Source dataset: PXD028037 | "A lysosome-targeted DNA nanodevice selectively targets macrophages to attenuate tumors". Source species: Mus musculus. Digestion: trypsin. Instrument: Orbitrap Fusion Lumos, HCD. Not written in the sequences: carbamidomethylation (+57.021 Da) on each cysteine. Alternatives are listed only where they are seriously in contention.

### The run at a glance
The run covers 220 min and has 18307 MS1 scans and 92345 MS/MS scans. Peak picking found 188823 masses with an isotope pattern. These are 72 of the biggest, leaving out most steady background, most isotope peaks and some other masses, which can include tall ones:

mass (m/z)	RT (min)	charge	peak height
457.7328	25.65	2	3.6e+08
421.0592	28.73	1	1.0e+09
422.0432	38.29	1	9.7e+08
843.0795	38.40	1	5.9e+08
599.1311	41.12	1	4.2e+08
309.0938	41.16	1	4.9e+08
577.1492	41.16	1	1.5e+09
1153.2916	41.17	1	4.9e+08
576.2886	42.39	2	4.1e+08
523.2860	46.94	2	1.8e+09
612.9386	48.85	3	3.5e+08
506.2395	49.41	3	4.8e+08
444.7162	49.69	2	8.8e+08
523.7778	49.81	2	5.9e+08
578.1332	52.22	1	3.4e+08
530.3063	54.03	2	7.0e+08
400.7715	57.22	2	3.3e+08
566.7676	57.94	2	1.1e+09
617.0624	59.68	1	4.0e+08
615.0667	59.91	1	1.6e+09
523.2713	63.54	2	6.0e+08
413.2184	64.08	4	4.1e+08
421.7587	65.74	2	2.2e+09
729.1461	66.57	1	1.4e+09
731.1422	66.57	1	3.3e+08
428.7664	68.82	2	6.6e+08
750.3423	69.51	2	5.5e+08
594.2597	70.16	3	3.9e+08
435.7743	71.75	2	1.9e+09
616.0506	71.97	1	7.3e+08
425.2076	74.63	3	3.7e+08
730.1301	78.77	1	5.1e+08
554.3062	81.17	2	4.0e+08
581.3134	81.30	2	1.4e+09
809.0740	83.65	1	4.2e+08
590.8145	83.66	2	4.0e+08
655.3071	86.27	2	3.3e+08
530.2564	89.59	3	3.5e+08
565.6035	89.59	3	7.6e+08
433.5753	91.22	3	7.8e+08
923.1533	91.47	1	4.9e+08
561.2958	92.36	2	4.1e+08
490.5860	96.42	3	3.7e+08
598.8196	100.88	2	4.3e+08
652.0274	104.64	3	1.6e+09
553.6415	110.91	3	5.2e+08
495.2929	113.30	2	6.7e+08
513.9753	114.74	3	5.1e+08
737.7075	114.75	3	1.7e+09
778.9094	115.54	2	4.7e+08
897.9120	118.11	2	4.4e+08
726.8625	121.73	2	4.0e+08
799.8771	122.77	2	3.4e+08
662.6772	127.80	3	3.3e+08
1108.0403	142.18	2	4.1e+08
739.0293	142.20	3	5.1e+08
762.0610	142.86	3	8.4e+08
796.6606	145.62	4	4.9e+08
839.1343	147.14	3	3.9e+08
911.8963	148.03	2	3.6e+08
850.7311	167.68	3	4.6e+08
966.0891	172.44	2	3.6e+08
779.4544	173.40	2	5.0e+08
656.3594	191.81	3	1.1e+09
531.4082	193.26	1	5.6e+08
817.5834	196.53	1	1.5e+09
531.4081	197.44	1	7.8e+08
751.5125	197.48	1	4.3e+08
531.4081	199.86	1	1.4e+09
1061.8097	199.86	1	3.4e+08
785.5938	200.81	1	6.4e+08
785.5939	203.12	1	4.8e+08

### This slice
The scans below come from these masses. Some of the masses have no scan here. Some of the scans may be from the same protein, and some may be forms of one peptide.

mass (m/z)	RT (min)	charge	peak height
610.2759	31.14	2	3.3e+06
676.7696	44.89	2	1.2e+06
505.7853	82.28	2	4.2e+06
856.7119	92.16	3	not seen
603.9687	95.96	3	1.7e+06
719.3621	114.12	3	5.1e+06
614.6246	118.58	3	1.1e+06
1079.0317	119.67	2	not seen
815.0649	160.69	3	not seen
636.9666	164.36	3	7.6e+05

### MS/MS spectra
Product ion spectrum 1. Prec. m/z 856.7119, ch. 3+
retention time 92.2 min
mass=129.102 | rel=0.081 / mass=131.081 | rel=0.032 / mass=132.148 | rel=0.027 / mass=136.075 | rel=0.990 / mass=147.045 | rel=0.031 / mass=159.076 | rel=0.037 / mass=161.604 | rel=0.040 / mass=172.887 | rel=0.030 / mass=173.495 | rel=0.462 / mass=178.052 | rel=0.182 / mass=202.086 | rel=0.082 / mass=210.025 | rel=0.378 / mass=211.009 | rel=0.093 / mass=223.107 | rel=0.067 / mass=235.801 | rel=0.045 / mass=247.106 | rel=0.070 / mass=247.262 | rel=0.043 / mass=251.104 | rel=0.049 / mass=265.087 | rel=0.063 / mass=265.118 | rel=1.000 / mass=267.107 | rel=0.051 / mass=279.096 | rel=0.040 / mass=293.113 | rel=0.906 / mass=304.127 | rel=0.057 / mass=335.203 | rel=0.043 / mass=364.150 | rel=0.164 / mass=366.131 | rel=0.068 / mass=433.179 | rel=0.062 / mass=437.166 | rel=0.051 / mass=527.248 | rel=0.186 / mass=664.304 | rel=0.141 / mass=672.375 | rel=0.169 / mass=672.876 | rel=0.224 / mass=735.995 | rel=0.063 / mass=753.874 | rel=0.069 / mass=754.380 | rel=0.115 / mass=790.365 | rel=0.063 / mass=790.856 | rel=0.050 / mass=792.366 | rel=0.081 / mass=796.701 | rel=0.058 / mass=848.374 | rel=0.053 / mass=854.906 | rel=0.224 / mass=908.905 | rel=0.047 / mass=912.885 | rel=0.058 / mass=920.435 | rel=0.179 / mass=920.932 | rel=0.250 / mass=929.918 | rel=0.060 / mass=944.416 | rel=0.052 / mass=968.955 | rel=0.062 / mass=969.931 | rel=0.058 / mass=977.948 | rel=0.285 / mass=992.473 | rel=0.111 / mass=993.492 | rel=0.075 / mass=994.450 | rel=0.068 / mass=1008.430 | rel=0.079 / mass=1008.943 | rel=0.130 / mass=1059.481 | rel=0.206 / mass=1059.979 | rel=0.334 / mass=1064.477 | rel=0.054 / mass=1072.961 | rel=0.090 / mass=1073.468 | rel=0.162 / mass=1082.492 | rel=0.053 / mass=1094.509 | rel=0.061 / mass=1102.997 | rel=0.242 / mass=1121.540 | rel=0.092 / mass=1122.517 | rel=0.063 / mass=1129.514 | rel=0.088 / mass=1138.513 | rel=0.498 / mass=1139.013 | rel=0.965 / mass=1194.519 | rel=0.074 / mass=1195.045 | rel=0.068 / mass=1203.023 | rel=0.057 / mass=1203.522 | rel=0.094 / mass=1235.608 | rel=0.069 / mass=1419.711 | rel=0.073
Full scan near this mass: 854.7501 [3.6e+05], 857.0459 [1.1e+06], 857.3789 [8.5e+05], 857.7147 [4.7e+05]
Likeliest peptide: YEASYDMSDSGKLESLQHHEEL
Match confidence: 0.99
Other contenders: none close
From: ATP-dependent 6-phosphofructokinase, platelet type (Pfkp, Q9WUA3)
Matched peaks:
mz,ion
131.081,AS-CO internal
136.075,imm Y
159.076,AS internal
223.107,SY-CO internal
251.104,SY internal
265.118,a2+
267.107,HE internal
279.096,YD internal
293.113,b2+
364.150,b3+
366.131,SYD internal
433.179,b4-H2O+
437.166,ASYD internal
527.248,y4+
664.304,y5+
753.874,y13++
754.380,y13++ iso1
792.366,y6+
854.906,y15++
920.435,y16++
920.932,y16++ iso1
944.416,b17-NH3++
968.955,y17-H2O++
977.948,y17++
992.473,y8+
1059.481,y18++
1059.979,y18++ iso1
1102.997,y19++
1121.540,y9+
1129.514,y20-H2O++
1138.513,y20++
1139.013,y20++ iso1
1194.519,y21-NH3++
1203.023,y21++
1203.522,y21++ iso1
1419.711,y12+

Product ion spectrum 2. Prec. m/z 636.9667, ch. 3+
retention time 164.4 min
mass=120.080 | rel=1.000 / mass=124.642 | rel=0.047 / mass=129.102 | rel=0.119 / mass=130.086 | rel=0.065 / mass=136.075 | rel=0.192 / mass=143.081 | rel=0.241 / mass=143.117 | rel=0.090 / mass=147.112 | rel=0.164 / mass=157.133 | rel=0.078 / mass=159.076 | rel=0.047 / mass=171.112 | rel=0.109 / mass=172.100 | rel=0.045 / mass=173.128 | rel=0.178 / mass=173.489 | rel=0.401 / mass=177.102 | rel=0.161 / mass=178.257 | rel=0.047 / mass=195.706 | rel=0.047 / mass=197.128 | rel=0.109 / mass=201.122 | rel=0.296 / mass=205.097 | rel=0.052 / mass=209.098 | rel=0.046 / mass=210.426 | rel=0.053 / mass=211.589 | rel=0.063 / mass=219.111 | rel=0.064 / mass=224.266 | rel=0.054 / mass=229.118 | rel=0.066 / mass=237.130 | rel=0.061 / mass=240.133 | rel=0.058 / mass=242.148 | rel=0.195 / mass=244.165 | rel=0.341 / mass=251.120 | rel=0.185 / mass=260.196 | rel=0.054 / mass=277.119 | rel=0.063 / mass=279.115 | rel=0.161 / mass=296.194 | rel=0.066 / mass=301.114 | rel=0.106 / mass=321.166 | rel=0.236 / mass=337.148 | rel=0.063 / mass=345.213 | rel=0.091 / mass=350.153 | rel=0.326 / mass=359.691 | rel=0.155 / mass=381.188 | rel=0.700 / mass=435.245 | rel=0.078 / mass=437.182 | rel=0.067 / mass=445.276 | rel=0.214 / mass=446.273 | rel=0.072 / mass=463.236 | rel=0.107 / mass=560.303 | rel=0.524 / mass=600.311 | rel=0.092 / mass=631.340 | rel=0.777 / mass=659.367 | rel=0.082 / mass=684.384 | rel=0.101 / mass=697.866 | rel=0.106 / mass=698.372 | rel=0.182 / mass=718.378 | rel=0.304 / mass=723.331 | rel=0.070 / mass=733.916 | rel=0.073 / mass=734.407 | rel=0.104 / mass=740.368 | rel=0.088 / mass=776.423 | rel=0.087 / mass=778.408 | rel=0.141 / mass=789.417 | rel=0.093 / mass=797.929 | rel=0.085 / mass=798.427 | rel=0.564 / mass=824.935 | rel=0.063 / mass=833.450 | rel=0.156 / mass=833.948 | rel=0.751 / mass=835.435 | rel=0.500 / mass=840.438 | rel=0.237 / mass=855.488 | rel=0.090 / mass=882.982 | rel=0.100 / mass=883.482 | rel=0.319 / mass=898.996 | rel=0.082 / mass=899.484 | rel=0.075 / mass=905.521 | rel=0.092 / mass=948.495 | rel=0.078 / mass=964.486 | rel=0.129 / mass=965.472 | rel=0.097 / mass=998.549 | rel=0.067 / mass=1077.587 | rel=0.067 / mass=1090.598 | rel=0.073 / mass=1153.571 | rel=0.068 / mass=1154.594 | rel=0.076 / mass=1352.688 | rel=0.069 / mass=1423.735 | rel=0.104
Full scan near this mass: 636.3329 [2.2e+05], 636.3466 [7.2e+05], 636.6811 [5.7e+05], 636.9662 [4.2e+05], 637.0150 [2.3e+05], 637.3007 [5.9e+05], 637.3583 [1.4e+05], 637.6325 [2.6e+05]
Likeliest peptide: MFAIYDGFEGFAN[Deamidated]GQIK
Match confidence: 0.99
Other contenders: none close
From: ATP-dependent 6-phosphofructokinase, platelet type (Pfkp, Q9WUA3)
Matched peaks:
mz,ion
120.080,imm F
129.102,y1-H2O+
130.086,y1-NH3+
136.075,imm Y
147.112,y1+
251.120,a2+
260.196,y2+
279.115,b2+
301.114,N[Deamidated]GQ internal
350.153,b3+
435.245,a4+
445.276,y4+
463.236,b4+
560.303,y5+
631.340,y6+
778.408,y7+
835.435,y8+

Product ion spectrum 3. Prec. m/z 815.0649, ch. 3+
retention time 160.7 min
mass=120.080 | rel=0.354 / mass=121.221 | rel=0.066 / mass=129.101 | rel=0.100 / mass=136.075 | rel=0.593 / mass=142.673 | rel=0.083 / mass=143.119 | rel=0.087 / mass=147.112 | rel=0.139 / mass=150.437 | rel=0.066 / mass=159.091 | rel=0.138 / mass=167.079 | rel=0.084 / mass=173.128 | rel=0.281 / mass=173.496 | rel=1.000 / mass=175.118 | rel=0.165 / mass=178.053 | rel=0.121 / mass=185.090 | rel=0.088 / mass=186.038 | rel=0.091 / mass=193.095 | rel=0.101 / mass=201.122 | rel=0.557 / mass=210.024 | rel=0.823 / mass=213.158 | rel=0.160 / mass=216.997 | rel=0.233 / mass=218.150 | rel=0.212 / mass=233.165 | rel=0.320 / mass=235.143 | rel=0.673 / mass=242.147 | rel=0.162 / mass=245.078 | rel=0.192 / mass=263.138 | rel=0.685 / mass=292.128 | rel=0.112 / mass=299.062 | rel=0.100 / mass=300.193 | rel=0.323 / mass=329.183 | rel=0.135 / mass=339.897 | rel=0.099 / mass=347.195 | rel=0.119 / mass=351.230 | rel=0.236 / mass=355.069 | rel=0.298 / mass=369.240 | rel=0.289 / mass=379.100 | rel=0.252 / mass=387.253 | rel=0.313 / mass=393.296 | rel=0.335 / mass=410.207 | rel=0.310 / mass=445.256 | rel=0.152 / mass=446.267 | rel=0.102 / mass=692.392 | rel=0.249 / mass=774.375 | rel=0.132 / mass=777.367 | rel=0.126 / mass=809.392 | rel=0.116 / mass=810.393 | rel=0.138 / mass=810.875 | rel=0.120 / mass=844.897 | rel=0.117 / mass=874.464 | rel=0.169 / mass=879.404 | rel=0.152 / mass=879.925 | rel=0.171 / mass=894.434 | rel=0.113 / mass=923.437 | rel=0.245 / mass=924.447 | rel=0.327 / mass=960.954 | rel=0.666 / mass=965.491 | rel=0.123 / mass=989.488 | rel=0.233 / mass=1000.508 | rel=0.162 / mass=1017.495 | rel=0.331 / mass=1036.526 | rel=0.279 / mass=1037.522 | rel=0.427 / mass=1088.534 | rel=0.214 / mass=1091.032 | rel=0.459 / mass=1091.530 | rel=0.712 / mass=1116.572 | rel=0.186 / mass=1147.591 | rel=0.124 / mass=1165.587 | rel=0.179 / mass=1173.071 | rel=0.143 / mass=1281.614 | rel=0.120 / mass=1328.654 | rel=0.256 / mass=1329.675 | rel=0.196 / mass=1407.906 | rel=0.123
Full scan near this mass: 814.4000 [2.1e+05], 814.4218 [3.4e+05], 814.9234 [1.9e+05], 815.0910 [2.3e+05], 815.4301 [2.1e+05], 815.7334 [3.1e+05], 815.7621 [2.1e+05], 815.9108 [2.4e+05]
Likeliest peptide: VYFIYEGYQGLVDGGSNIVEAK, carrying a sodium ion in place of a proton (+21.982 Da) at an undetermined site
Match confidence: 0.40
Other contenders: anything else (prob. 0.60)
From: ATP-dependent 6-phosphofructokinase, platelet type (Pfkp, Q9WUA3), if the peptide is right
Matched peaks:
mz,ion
120.080,imm F
129.101,y1-H2O+
136.075,imm Y
147.112,y1+
201.122,y2-NH3+
218.150,y2+
235.143,a2+
263.138,b2+
329.183,y3-H2O+
347.195,y3+
410.207,b3+
446.267,y4+
809.392,p-NH3+++
874.464,y9+
879.404,y17++
960.954,y18++
989.488,y10+
1017.495,y19++
1091.032,y20++
1091.530,y20++ iso1

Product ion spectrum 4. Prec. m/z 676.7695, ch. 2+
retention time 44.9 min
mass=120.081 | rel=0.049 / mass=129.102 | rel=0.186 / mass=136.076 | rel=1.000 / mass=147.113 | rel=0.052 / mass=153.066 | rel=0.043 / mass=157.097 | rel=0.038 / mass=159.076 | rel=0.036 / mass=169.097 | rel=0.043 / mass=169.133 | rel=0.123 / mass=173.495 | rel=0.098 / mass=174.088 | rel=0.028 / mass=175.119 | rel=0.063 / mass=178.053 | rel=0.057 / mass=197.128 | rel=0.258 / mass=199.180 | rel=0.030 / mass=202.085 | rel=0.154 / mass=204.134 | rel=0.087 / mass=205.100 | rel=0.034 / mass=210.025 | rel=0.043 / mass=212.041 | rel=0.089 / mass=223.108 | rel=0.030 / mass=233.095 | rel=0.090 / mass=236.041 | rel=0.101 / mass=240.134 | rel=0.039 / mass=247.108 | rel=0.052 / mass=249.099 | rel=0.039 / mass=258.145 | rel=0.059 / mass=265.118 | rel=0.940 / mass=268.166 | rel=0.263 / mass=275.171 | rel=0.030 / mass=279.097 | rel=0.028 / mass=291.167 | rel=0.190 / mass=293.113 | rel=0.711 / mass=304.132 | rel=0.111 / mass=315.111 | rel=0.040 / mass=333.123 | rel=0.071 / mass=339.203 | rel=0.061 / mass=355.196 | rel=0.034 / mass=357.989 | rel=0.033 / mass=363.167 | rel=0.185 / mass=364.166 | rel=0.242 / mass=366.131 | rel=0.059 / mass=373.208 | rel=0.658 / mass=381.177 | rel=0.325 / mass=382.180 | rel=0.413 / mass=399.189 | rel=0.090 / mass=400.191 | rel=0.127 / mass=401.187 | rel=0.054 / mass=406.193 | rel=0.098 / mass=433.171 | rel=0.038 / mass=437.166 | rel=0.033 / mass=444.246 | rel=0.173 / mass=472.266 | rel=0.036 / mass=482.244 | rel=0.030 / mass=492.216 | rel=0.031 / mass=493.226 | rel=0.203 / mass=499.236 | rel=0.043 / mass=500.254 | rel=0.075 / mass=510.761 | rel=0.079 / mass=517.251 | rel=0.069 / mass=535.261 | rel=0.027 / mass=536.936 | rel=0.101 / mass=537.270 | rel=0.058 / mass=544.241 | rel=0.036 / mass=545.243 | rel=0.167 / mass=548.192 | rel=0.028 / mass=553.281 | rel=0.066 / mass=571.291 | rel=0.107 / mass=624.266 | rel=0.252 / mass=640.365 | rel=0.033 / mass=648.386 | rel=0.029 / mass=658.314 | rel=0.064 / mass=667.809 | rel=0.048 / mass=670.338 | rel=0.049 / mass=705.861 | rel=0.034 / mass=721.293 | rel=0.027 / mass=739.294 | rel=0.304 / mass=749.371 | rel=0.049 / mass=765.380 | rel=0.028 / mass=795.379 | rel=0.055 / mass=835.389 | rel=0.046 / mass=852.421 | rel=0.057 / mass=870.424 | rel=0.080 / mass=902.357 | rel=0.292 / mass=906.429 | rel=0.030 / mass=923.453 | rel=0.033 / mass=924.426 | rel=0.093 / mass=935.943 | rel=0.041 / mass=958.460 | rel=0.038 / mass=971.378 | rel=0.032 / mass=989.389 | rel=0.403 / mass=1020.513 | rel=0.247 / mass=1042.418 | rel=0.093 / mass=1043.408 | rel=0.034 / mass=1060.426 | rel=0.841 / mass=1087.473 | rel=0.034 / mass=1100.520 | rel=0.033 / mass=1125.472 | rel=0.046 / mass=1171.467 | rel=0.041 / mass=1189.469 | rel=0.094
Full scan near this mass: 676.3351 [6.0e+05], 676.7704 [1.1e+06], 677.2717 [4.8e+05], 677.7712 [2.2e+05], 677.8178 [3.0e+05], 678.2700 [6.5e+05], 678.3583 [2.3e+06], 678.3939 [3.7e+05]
Likeliest peptide: YEASYDMSDSGK
Match confidence: 0.99
Other contenders: none close
From: ATP-dependent 6-phosphofructokinase, platelet type (Pfkp, Q9WUA3)
Matched peaks:
mz,ion
129.102,y1-H2O+
136.076,imm Y
147.113,y1+
159.076,AS internal
204.134,y2+
265.118,a2+
279.097,YD internal
291.167,y3+
293.113,b2+
366.131,SYD internal
406.193,y4+
433.171,b4-H2O+
437.166,ASYD internal
493.226,y5+
624.266,y6+
739.294,y7+
902.357,y8+
971.378,y9-H2O+
989.389,y9+
1042.418,y10-H2O+
1043.408,y10-NH3+
1060.426,y10+
1171.467,y11-H2O+
1189.469,y11+

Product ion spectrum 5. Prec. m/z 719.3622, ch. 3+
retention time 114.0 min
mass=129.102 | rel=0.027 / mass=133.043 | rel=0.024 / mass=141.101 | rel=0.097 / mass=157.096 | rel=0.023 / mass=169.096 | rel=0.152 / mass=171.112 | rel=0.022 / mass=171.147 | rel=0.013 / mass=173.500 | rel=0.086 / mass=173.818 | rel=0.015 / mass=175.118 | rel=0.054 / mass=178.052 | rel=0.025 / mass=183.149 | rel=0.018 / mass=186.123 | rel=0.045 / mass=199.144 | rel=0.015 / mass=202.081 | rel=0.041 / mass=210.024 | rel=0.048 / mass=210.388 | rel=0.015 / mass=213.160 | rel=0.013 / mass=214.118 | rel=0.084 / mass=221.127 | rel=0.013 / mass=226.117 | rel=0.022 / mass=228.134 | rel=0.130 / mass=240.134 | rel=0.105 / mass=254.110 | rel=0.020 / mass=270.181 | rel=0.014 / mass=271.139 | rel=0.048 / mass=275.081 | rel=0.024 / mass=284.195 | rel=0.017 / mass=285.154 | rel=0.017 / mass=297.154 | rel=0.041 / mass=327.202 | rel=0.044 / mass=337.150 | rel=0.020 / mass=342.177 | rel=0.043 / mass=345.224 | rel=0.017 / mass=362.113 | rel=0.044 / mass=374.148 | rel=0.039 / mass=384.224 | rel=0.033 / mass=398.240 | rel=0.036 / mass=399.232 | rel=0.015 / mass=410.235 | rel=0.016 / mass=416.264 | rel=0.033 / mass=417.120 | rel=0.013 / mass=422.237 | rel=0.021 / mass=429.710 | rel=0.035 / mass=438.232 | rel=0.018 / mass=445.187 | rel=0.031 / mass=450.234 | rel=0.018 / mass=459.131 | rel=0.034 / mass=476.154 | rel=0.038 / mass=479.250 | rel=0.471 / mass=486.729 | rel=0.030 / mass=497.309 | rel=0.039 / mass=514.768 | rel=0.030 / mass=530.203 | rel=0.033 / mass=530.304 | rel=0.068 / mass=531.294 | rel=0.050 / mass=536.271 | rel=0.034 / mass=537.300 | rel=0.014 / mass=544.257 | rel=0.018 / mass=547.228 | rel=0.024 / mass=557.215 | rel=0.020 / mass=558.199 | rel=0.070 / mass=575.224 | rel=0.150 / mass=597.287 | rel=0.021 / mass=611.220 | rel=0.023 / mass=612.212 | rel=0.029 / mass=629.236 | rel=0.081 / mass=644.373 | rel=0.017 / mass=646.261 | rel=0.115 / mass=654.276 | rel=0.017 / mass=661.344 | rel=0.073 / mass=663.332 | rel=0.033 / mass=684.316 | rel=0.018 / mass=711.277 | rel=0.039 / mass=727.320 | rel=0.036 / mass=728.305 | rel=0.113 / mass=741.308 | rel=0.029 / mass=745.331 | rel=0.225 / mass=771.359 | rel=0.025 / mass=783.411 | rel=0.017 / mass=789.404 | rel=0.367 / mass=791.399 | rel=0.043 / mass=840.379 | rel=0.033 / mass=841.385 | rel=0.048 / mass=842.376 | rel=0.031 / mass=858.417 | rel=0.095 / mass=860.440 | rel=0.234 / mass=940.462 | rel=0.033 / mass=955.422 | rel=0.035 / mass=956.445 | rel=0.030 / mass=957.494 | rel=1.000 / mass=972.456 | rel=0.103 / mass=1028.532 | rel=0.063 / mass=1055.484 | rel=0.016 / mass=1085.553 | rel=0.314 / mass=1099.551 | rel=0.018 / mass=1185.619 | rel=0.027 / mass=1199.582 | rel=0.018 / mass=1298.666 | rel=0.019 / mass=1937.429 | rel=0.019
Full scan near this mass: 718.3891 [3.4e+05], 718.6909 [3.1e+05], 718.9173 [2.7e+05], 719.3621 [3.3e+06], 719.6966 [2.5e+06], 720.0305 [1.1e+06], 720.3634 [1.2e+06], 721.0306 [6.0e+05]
Likeliest peptide: SNCNVAVINVGAPAAGMNAAVR
Match confidence: 0.99
Other contenders: none close
From: ATP-dependent 6-phosphofructokinase, platelet type (Pfkp, Q9WUA3)
Matched peaks:
mz,ion
129.102,VG-CO internal
133.043,imm C(cam)
141.101,AP-CO internal
157.096,VG internal
169.096,AP internal
171.112,VA internal
175.118,y1+
186.123,NV-CO internal
202.081,b2+
213.160,VI internal
214.118,NV internal
226.117,GAP internal
228.134,IN internal
240.134,APA internal
270.181,VAV internal
271.139,NVG internal
275.081,NC internal
284.195,AVI internal
285.154,NVA internal
297.154,GAPA internal
327.202,VIN internal
342.177,NVGA internal
345.224,y3+
362.113,b3+
374.148,CNV internal
384.224,NVAV internal
398.240,AVIN internal
399.232,y4-NH3+
416.264,y4+
445.187,CNVA internal
459.131,b4-NH3+
476.154,b4+
479.250,y10++
514.768,y11++
530.304,y5+
547.228,a5+
557.215,b5-H2O+
558.199,b5-NH3+
575.224,b5+
629.236,b6-NH3+
646.261,b6+
661.344,y6+
727.320,b7-H2O+
728.305,b7-NH3+
745.331,b7+
789.404,y8+
841.385,b8-NH3+
858.417,b8+
860.440,y9+
940.462,y10-NH3+
955.422,b9-NH3+
957.494,y10+
972.456,b9+
1028.532,y11+
1085.553,y12+
1199.582,b12+
1298.666,y14+

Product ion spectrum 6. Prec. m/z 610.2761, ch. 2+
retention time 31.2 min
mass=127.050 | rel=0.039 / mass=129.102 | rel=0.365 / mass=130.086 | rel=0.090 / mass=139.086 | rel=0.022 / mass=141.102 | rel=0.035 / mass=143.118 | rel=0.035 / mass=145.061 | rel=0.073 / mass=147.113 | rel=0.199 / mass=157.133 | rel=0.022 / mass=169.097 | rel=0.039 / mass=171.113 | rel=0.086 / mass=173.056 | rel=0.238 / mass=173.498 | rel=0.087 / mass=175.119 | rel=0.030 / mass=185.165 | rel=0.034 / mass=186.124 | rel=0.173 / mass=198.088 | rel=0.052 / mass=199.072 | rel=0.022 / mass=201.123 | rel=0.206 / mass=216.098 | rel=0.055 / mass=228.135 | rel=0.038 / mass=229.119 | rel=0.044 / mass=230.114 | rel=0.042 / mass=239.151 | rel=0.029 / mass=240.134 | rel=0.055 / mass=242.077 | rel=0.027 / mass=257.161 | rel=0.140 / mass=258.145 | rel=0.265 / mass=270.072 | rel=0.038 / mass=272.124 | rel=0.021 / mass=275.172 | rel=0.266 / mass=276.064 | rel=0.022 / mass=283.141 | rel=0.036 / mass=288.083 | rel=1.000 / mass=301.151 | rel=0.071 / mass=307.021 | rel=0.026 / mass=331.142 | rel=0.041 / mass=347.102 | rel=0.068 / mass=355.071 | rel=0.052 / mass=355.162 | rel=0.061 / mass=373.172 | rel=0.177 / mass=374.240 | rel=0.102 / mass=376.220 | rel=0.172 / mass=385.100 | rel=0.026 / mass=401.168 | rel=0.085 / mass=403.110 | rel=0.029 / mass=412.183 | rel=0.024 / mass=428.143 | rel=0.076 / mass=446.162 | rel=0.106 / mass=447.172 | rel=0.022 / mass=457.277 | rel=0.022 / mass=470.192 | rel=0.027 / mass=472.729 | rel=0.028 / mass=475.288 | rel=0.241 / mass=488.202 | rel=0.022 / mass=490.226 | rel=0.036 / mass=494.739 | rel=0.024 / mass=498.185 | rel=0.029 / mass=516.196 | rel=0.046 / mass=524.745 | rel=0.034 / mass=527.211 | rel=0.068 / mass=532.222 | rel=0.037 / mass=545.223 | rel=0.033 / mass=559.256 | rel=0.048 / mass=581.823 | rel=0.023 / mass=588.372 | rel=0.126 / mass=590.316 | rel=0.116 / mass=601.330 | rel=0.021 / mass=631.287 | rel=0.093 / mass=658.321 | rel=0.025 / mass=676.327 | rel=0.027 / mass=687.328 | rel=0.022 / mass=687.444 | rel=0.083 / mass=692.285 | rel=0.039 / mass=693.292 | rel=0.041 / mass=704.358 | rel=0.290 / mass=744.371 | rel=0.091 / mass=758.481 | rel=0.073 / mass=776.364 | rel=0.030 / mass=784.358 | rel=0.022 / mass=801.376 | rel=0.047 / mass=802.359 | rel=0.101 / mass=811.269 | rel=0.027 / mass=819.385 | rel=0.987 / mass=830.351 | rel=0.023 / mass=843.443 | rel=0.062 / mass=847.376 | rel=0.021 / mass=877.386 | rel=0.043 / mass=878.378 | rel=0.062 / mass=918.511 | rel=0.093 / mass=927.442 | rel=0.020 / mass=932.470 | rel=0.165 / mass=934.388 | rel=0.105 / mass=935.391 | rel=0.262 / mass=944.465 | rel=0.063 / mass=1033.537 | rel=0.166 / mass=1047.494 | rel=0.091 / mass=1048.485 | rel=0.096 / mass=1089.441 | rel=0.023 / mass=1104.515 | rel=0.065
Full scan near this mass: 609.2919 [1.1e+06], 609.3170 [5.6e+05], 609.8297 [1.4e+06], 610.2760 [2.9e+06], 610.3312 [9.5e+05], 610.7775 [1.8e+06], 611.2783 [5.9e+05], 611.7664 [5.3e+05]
Likeliest peptide: N[Deamidated]GDIDNDTVQK
Match confidence: 0.99
Other contenders: none close
From: ATP-dependent 6-phosphofructokinase, platelet type (Pfkp, Q9WUA3)
Matched peaks:
mz,ion
129.102,y1-H2O+
130.086,y1-NH3+
145.061,a2+
147.113,y1+
173.056,b2+
201.123,TV internal
228.135,VQ internal
229.119,DI internal
257.161,y2-H2O+
258.145,y2-NH3+
270.072,b3-H2O+
275.172,y2+
288.083,b3+
373.172,a4+
374.240,y3+
401.168,b4+
457.277,y4-H2O+
475.288,y4+
488.202,a5+
498.185,b5-H2O+
516.196,b5+
590.316,y5+
687.328,y6-NH3+
704.358,y6+
801.376,y7-H2O+
802.359,y7-NH3+
819.385,y7+
932.470,y8+
1047.494,y9+
1104.515,y10+

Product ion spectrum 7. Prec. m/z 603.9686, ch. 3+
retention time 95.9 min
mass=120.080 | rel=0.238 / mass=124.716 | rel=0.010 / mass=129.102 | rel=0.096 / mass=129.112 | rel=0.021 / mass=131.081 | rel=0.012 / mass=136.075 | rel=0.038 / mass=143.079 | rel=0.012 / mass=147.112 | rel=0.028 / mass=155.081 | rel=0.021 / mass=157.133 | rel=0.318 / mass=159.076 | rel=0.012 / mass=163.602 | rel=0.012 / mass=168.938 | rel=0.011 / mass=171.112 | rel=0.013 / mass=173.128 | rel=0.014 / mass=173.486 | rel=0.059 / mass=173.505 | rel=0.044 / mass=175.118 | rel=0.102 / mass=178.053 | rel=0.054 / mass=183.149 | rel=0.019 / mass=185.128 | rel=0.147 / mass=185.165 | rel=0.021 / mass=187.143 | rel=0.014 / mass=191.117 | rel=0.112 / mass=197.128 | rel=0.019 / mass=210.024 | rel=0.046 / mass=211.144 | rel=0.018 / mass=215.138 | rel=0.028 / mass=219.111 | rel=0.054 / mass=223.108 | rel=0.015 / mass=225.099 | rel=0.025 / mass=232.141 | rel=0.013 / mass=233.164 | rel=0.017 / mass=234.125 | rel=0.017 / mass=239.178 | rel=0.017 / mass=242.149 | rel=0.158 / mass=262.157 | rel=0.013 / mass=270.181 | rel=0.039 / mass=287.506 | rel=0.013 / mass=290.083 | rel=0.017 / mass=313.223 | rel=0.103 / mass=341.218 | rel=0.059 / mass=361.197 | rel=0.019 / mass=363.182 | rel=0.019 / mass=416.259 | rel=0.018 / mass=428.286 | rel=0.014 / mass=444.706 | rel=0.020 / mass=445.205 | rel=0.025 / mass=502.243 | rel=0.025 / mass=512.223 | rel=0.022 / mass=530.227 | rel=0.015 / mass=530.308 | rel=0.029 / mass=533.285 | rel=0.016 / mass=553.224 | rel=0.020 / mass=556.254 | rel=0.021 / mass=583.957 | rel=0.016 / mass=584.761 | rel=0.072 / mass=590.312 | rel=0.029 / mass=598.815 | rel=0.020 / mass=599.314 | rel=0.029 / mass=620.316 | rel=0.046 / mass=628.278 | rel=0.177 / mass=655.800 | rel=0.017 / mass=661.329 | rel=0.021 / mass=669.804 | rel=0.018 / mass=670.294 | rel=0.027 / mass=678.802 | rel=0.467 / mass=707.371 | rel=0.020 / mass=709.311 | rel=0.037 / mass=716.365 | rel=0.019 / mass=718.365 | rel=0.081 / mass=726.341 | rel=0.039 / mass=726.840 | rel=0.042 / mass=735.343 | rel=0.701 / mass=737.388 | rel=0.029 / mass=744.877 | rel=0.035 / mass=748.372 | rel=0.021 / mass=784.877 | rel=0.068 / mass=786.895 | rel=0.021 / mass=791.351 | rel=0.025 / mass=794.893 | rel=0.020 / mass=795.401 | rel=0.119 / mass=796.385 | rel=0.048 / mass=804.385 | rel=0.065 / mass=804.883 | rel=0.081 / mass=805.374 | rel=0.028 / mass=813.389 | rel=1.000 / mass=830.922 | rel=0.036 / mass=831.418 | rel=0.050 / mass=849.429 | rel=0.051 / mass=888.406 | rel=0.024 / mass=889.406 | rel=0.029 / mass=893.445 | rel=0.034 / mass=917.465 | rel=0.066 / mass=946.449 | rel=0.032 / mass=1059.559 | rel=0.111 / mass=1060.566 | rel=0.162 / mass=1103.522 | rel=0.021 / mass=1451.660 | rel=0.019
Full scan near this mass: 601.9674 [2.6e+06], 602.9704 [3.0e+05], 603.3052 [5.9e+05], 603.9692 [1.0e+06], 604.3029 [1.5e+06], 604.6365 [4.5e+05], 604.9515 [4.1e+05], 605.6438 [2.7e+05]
Likeliest peptide: AIGVLTSGGDAQGMNAAVR + a sodium ion in place of a proton (+21.982 Da) (site open)
Match confidence: 0.90
Other contenders: none close
From: ATP-dependent 6-phosphofructokinase, platelet type (Pfkp, Q9WUA3) (or a close relative)
Matched peaks:
mz,ion
157.133,a2+
171.112,IG internal
175.118,y1+
185.128,b2+
187.143,LT-CO internal
197.128,LT-H2O internal
215.138,LT internal
242.149,b3+
270.181,IGV internal
313.223,a4+
341.218,b4+
416.259,y4+
530.308,y5+
556.254,y11++
584.761,y12++
628.278,y13++
669.804,y14-H2O++
670.294,y14-NH3++
678.802,y14++
718.365,y7+
726.341,y15-H2O++
726.840,y15-NH3++
735.343,y15++
784.877,y16++
804.385,y17-H2O++
804.883,y17-NH3++
813.389,y17++
893.445,b10+
917.465,y9+
946.449,b11-H2O+
1451.660,y15-H2O+

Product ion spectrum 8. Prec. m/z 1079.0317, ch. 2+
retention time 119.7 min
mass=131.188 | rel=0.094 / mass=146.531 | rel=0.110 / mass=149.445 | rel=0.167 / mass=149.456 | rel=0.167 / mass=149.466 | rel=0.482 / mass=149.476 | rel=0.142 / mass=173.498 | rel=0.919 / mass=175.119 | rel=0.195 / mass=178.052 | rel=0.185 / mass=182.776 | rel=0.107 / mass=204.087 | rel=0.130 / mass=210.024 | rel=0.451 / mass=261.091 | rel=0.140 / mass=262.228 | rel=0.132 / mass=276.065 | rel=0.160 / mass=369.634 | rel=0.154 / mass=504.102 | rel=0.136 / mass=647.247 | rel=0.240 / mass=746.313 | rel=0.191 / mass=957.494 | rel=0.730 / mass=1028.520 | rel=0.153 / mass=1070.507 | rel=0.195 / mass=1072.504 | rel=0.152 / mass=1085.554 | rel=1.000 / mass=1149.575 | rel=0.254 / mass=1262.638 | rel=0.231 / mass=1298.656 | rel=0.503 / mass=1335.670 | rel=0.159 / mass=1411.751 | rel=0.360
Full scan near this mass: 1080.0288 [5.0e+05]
Likeliest peptide: SNCN[Deamidated]VAVINVGAPAAGMNAAVR
Match confidence: 0.45
Other contenders: SN[Deamidated]CNVAVINVGAPAAGMNAAVR (prob. 0.40); anything else (prob. 0.15)
Positional isomers that this scan does not fully resolve.
From: ATP-dependent 6-phosphofructokinase, platelet type (Pfkp, Q9WUA3)
Matched peaks (best match):
mz,ion
175.119,y1+
276.065,CN[Deamidated] internal
647.247,b6+
746.313,b7+
957.494,y10+
1028.520,y11+
1070.507,p-NH3++
1072.504,b10+
1085.554,y12+
1298.656,y14+
1411.751,y15+

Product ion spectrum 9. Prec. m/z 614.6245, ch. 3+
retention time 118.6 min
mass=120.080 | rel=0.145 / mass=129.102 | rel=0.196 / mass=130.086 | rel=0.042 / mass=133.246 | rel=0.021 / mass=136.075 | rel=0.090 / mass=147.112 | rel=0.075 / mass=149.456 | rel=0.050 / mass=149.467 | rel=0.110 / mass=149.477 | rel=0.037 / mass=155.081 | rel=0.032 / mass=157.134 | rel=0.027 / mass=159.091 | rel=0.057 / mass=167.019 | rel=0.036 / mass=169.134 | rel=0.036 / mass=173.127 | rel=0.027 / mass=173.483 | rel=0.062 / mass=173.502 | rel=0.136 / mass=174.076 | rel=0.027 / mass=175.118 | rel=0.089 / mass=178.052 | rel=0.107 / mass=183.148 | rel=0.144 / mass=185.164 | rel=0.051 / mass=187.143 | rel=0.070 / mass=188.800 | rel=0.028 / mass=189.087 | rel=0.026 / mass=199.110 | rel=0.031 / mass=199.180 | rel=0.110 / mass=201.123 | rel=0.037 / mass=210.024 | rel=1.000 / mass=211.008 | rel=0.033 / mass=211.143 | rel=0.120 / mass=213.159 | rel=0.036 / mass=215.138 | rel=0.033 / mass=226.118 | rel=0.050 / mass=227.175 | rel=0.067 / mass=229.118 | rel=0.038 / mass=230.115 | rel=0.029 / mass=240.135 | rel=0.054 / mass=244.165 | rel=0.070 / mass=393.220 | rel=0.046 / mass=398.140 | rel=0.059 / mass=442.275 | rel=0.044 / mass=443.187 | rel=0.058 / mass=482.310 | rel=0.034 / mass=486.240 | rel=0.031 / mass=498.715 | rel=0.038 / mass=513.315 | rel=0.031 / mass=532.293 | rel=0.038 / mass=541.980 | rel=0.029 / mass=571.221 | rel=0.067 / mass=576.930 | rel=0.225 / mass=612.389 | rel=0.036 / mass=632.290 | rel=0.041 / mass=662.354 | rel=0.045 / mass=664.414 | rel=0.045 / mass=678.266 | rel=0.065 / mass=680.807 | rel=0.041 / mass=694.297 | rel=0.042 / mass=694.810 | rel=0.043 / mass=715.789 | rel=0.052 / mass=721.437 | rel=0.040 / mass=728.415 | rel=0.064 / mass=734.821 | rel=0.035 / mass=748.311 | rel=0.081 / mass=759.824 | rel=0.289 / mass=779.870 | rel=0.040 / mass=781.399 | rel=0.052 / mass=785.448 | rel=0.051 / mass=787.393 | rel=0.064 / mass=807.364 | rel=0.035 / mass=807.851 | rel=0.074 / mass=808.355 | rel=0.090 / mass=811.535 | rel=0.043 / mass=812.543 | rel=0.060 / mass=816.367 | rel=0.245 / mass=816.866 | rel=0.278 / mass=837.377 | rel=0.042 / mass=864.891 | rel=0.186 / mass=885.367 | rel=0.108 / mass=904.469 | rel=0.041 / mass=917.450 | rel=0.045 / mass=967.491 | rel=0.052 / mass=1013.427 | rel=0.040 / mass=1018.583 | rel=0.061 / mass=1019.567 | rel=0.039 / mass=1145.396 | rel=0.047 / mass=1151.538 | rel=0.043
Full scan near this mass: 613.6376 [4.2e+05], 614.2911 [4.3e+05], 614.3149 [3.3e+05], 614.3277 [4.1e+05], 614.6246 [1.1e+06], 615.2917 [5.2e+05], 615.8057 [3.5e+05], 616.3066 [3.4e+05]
Likeliest peptide: LPLMECVQMTQDVQK with a sodium ion in place of a proton (+21.982 Da); the site is not settled
Match confidence: 0.40
Other contenders: LTHSGARPHSCPHCPK (prob. 0.05); anything else (prob. 0.55)
Another sequence also explains some of the peaks.
From: ATP-dependent 6-phosphofructokinase, platelet type (Pfkp, Q9WUA3), if the peptide is right
Matched peaks (best match):
mz,ion
129.102,y1-H2O+
130.086,y1-NH3+
147.112,y1+
183.148,a2+
211.143,b2+
576.930,y14+++
694.297,y11++
759.824,y12++
807.364,y13-H2O++
807.851,y13-NH3++
808.355,y13-NH3++ iso1
816.367,y13++
816.866,y13++ iso1
864.891,y14++

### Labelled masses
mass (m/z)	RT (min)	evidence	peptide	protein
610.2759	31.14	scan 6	N[Deamidated]GDIDNDTVQK	Pfkp
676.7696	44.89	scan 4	YEASYDMSDSGK	Pfkp
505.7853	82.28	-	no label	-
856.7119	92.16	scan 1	YEASYDMSDSGKLESLQHHEEL	Pfkp
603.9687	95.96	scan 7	AIGVLTSGGDAQGMNAAVR plus a sodium ion in place of a proton (+21.982 Da), site not determined	Pfkp (or a close relative)
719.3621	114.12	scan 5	SNCNVAVINVGAPAAGMNAAVR	Pfkp
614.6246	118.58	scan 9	LPLMECVQMTQDVQK, carrying a sodium ion in place of a proton (+21.982 Da) at an undetermined site (only a guess)	Pfkp, if the peptide is right
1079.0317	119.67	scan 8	SNCN[Deamidated]VAVINVGAPAAGMNAAVR (site uncertain)	Pfkp
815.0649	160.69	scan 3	VYFIYEGYQGLVDGGSNIVEAK with a sodium ion in place of a proton (+21.982 Da) (unlocalised) (only a guess)	Pfkp, if the peptide is right
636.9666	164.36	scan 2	MFAIYDGFEGFAN[Deamidated]GQIK	Pfkp

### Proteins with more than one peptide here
- Scans 1, 2, 4, 5, 6, 7 and 8: 6 peptides of ATP-dependent 6-phosphofructokinase, platelet type (Pfkp, Q9WUA3). These scans cover residues 25-43, 150-160, 408-429, 442-458 and 763-784 of its 784 residues. 1 of the peptides could also come from a close relative. Scans 3 and 9 may belong here too.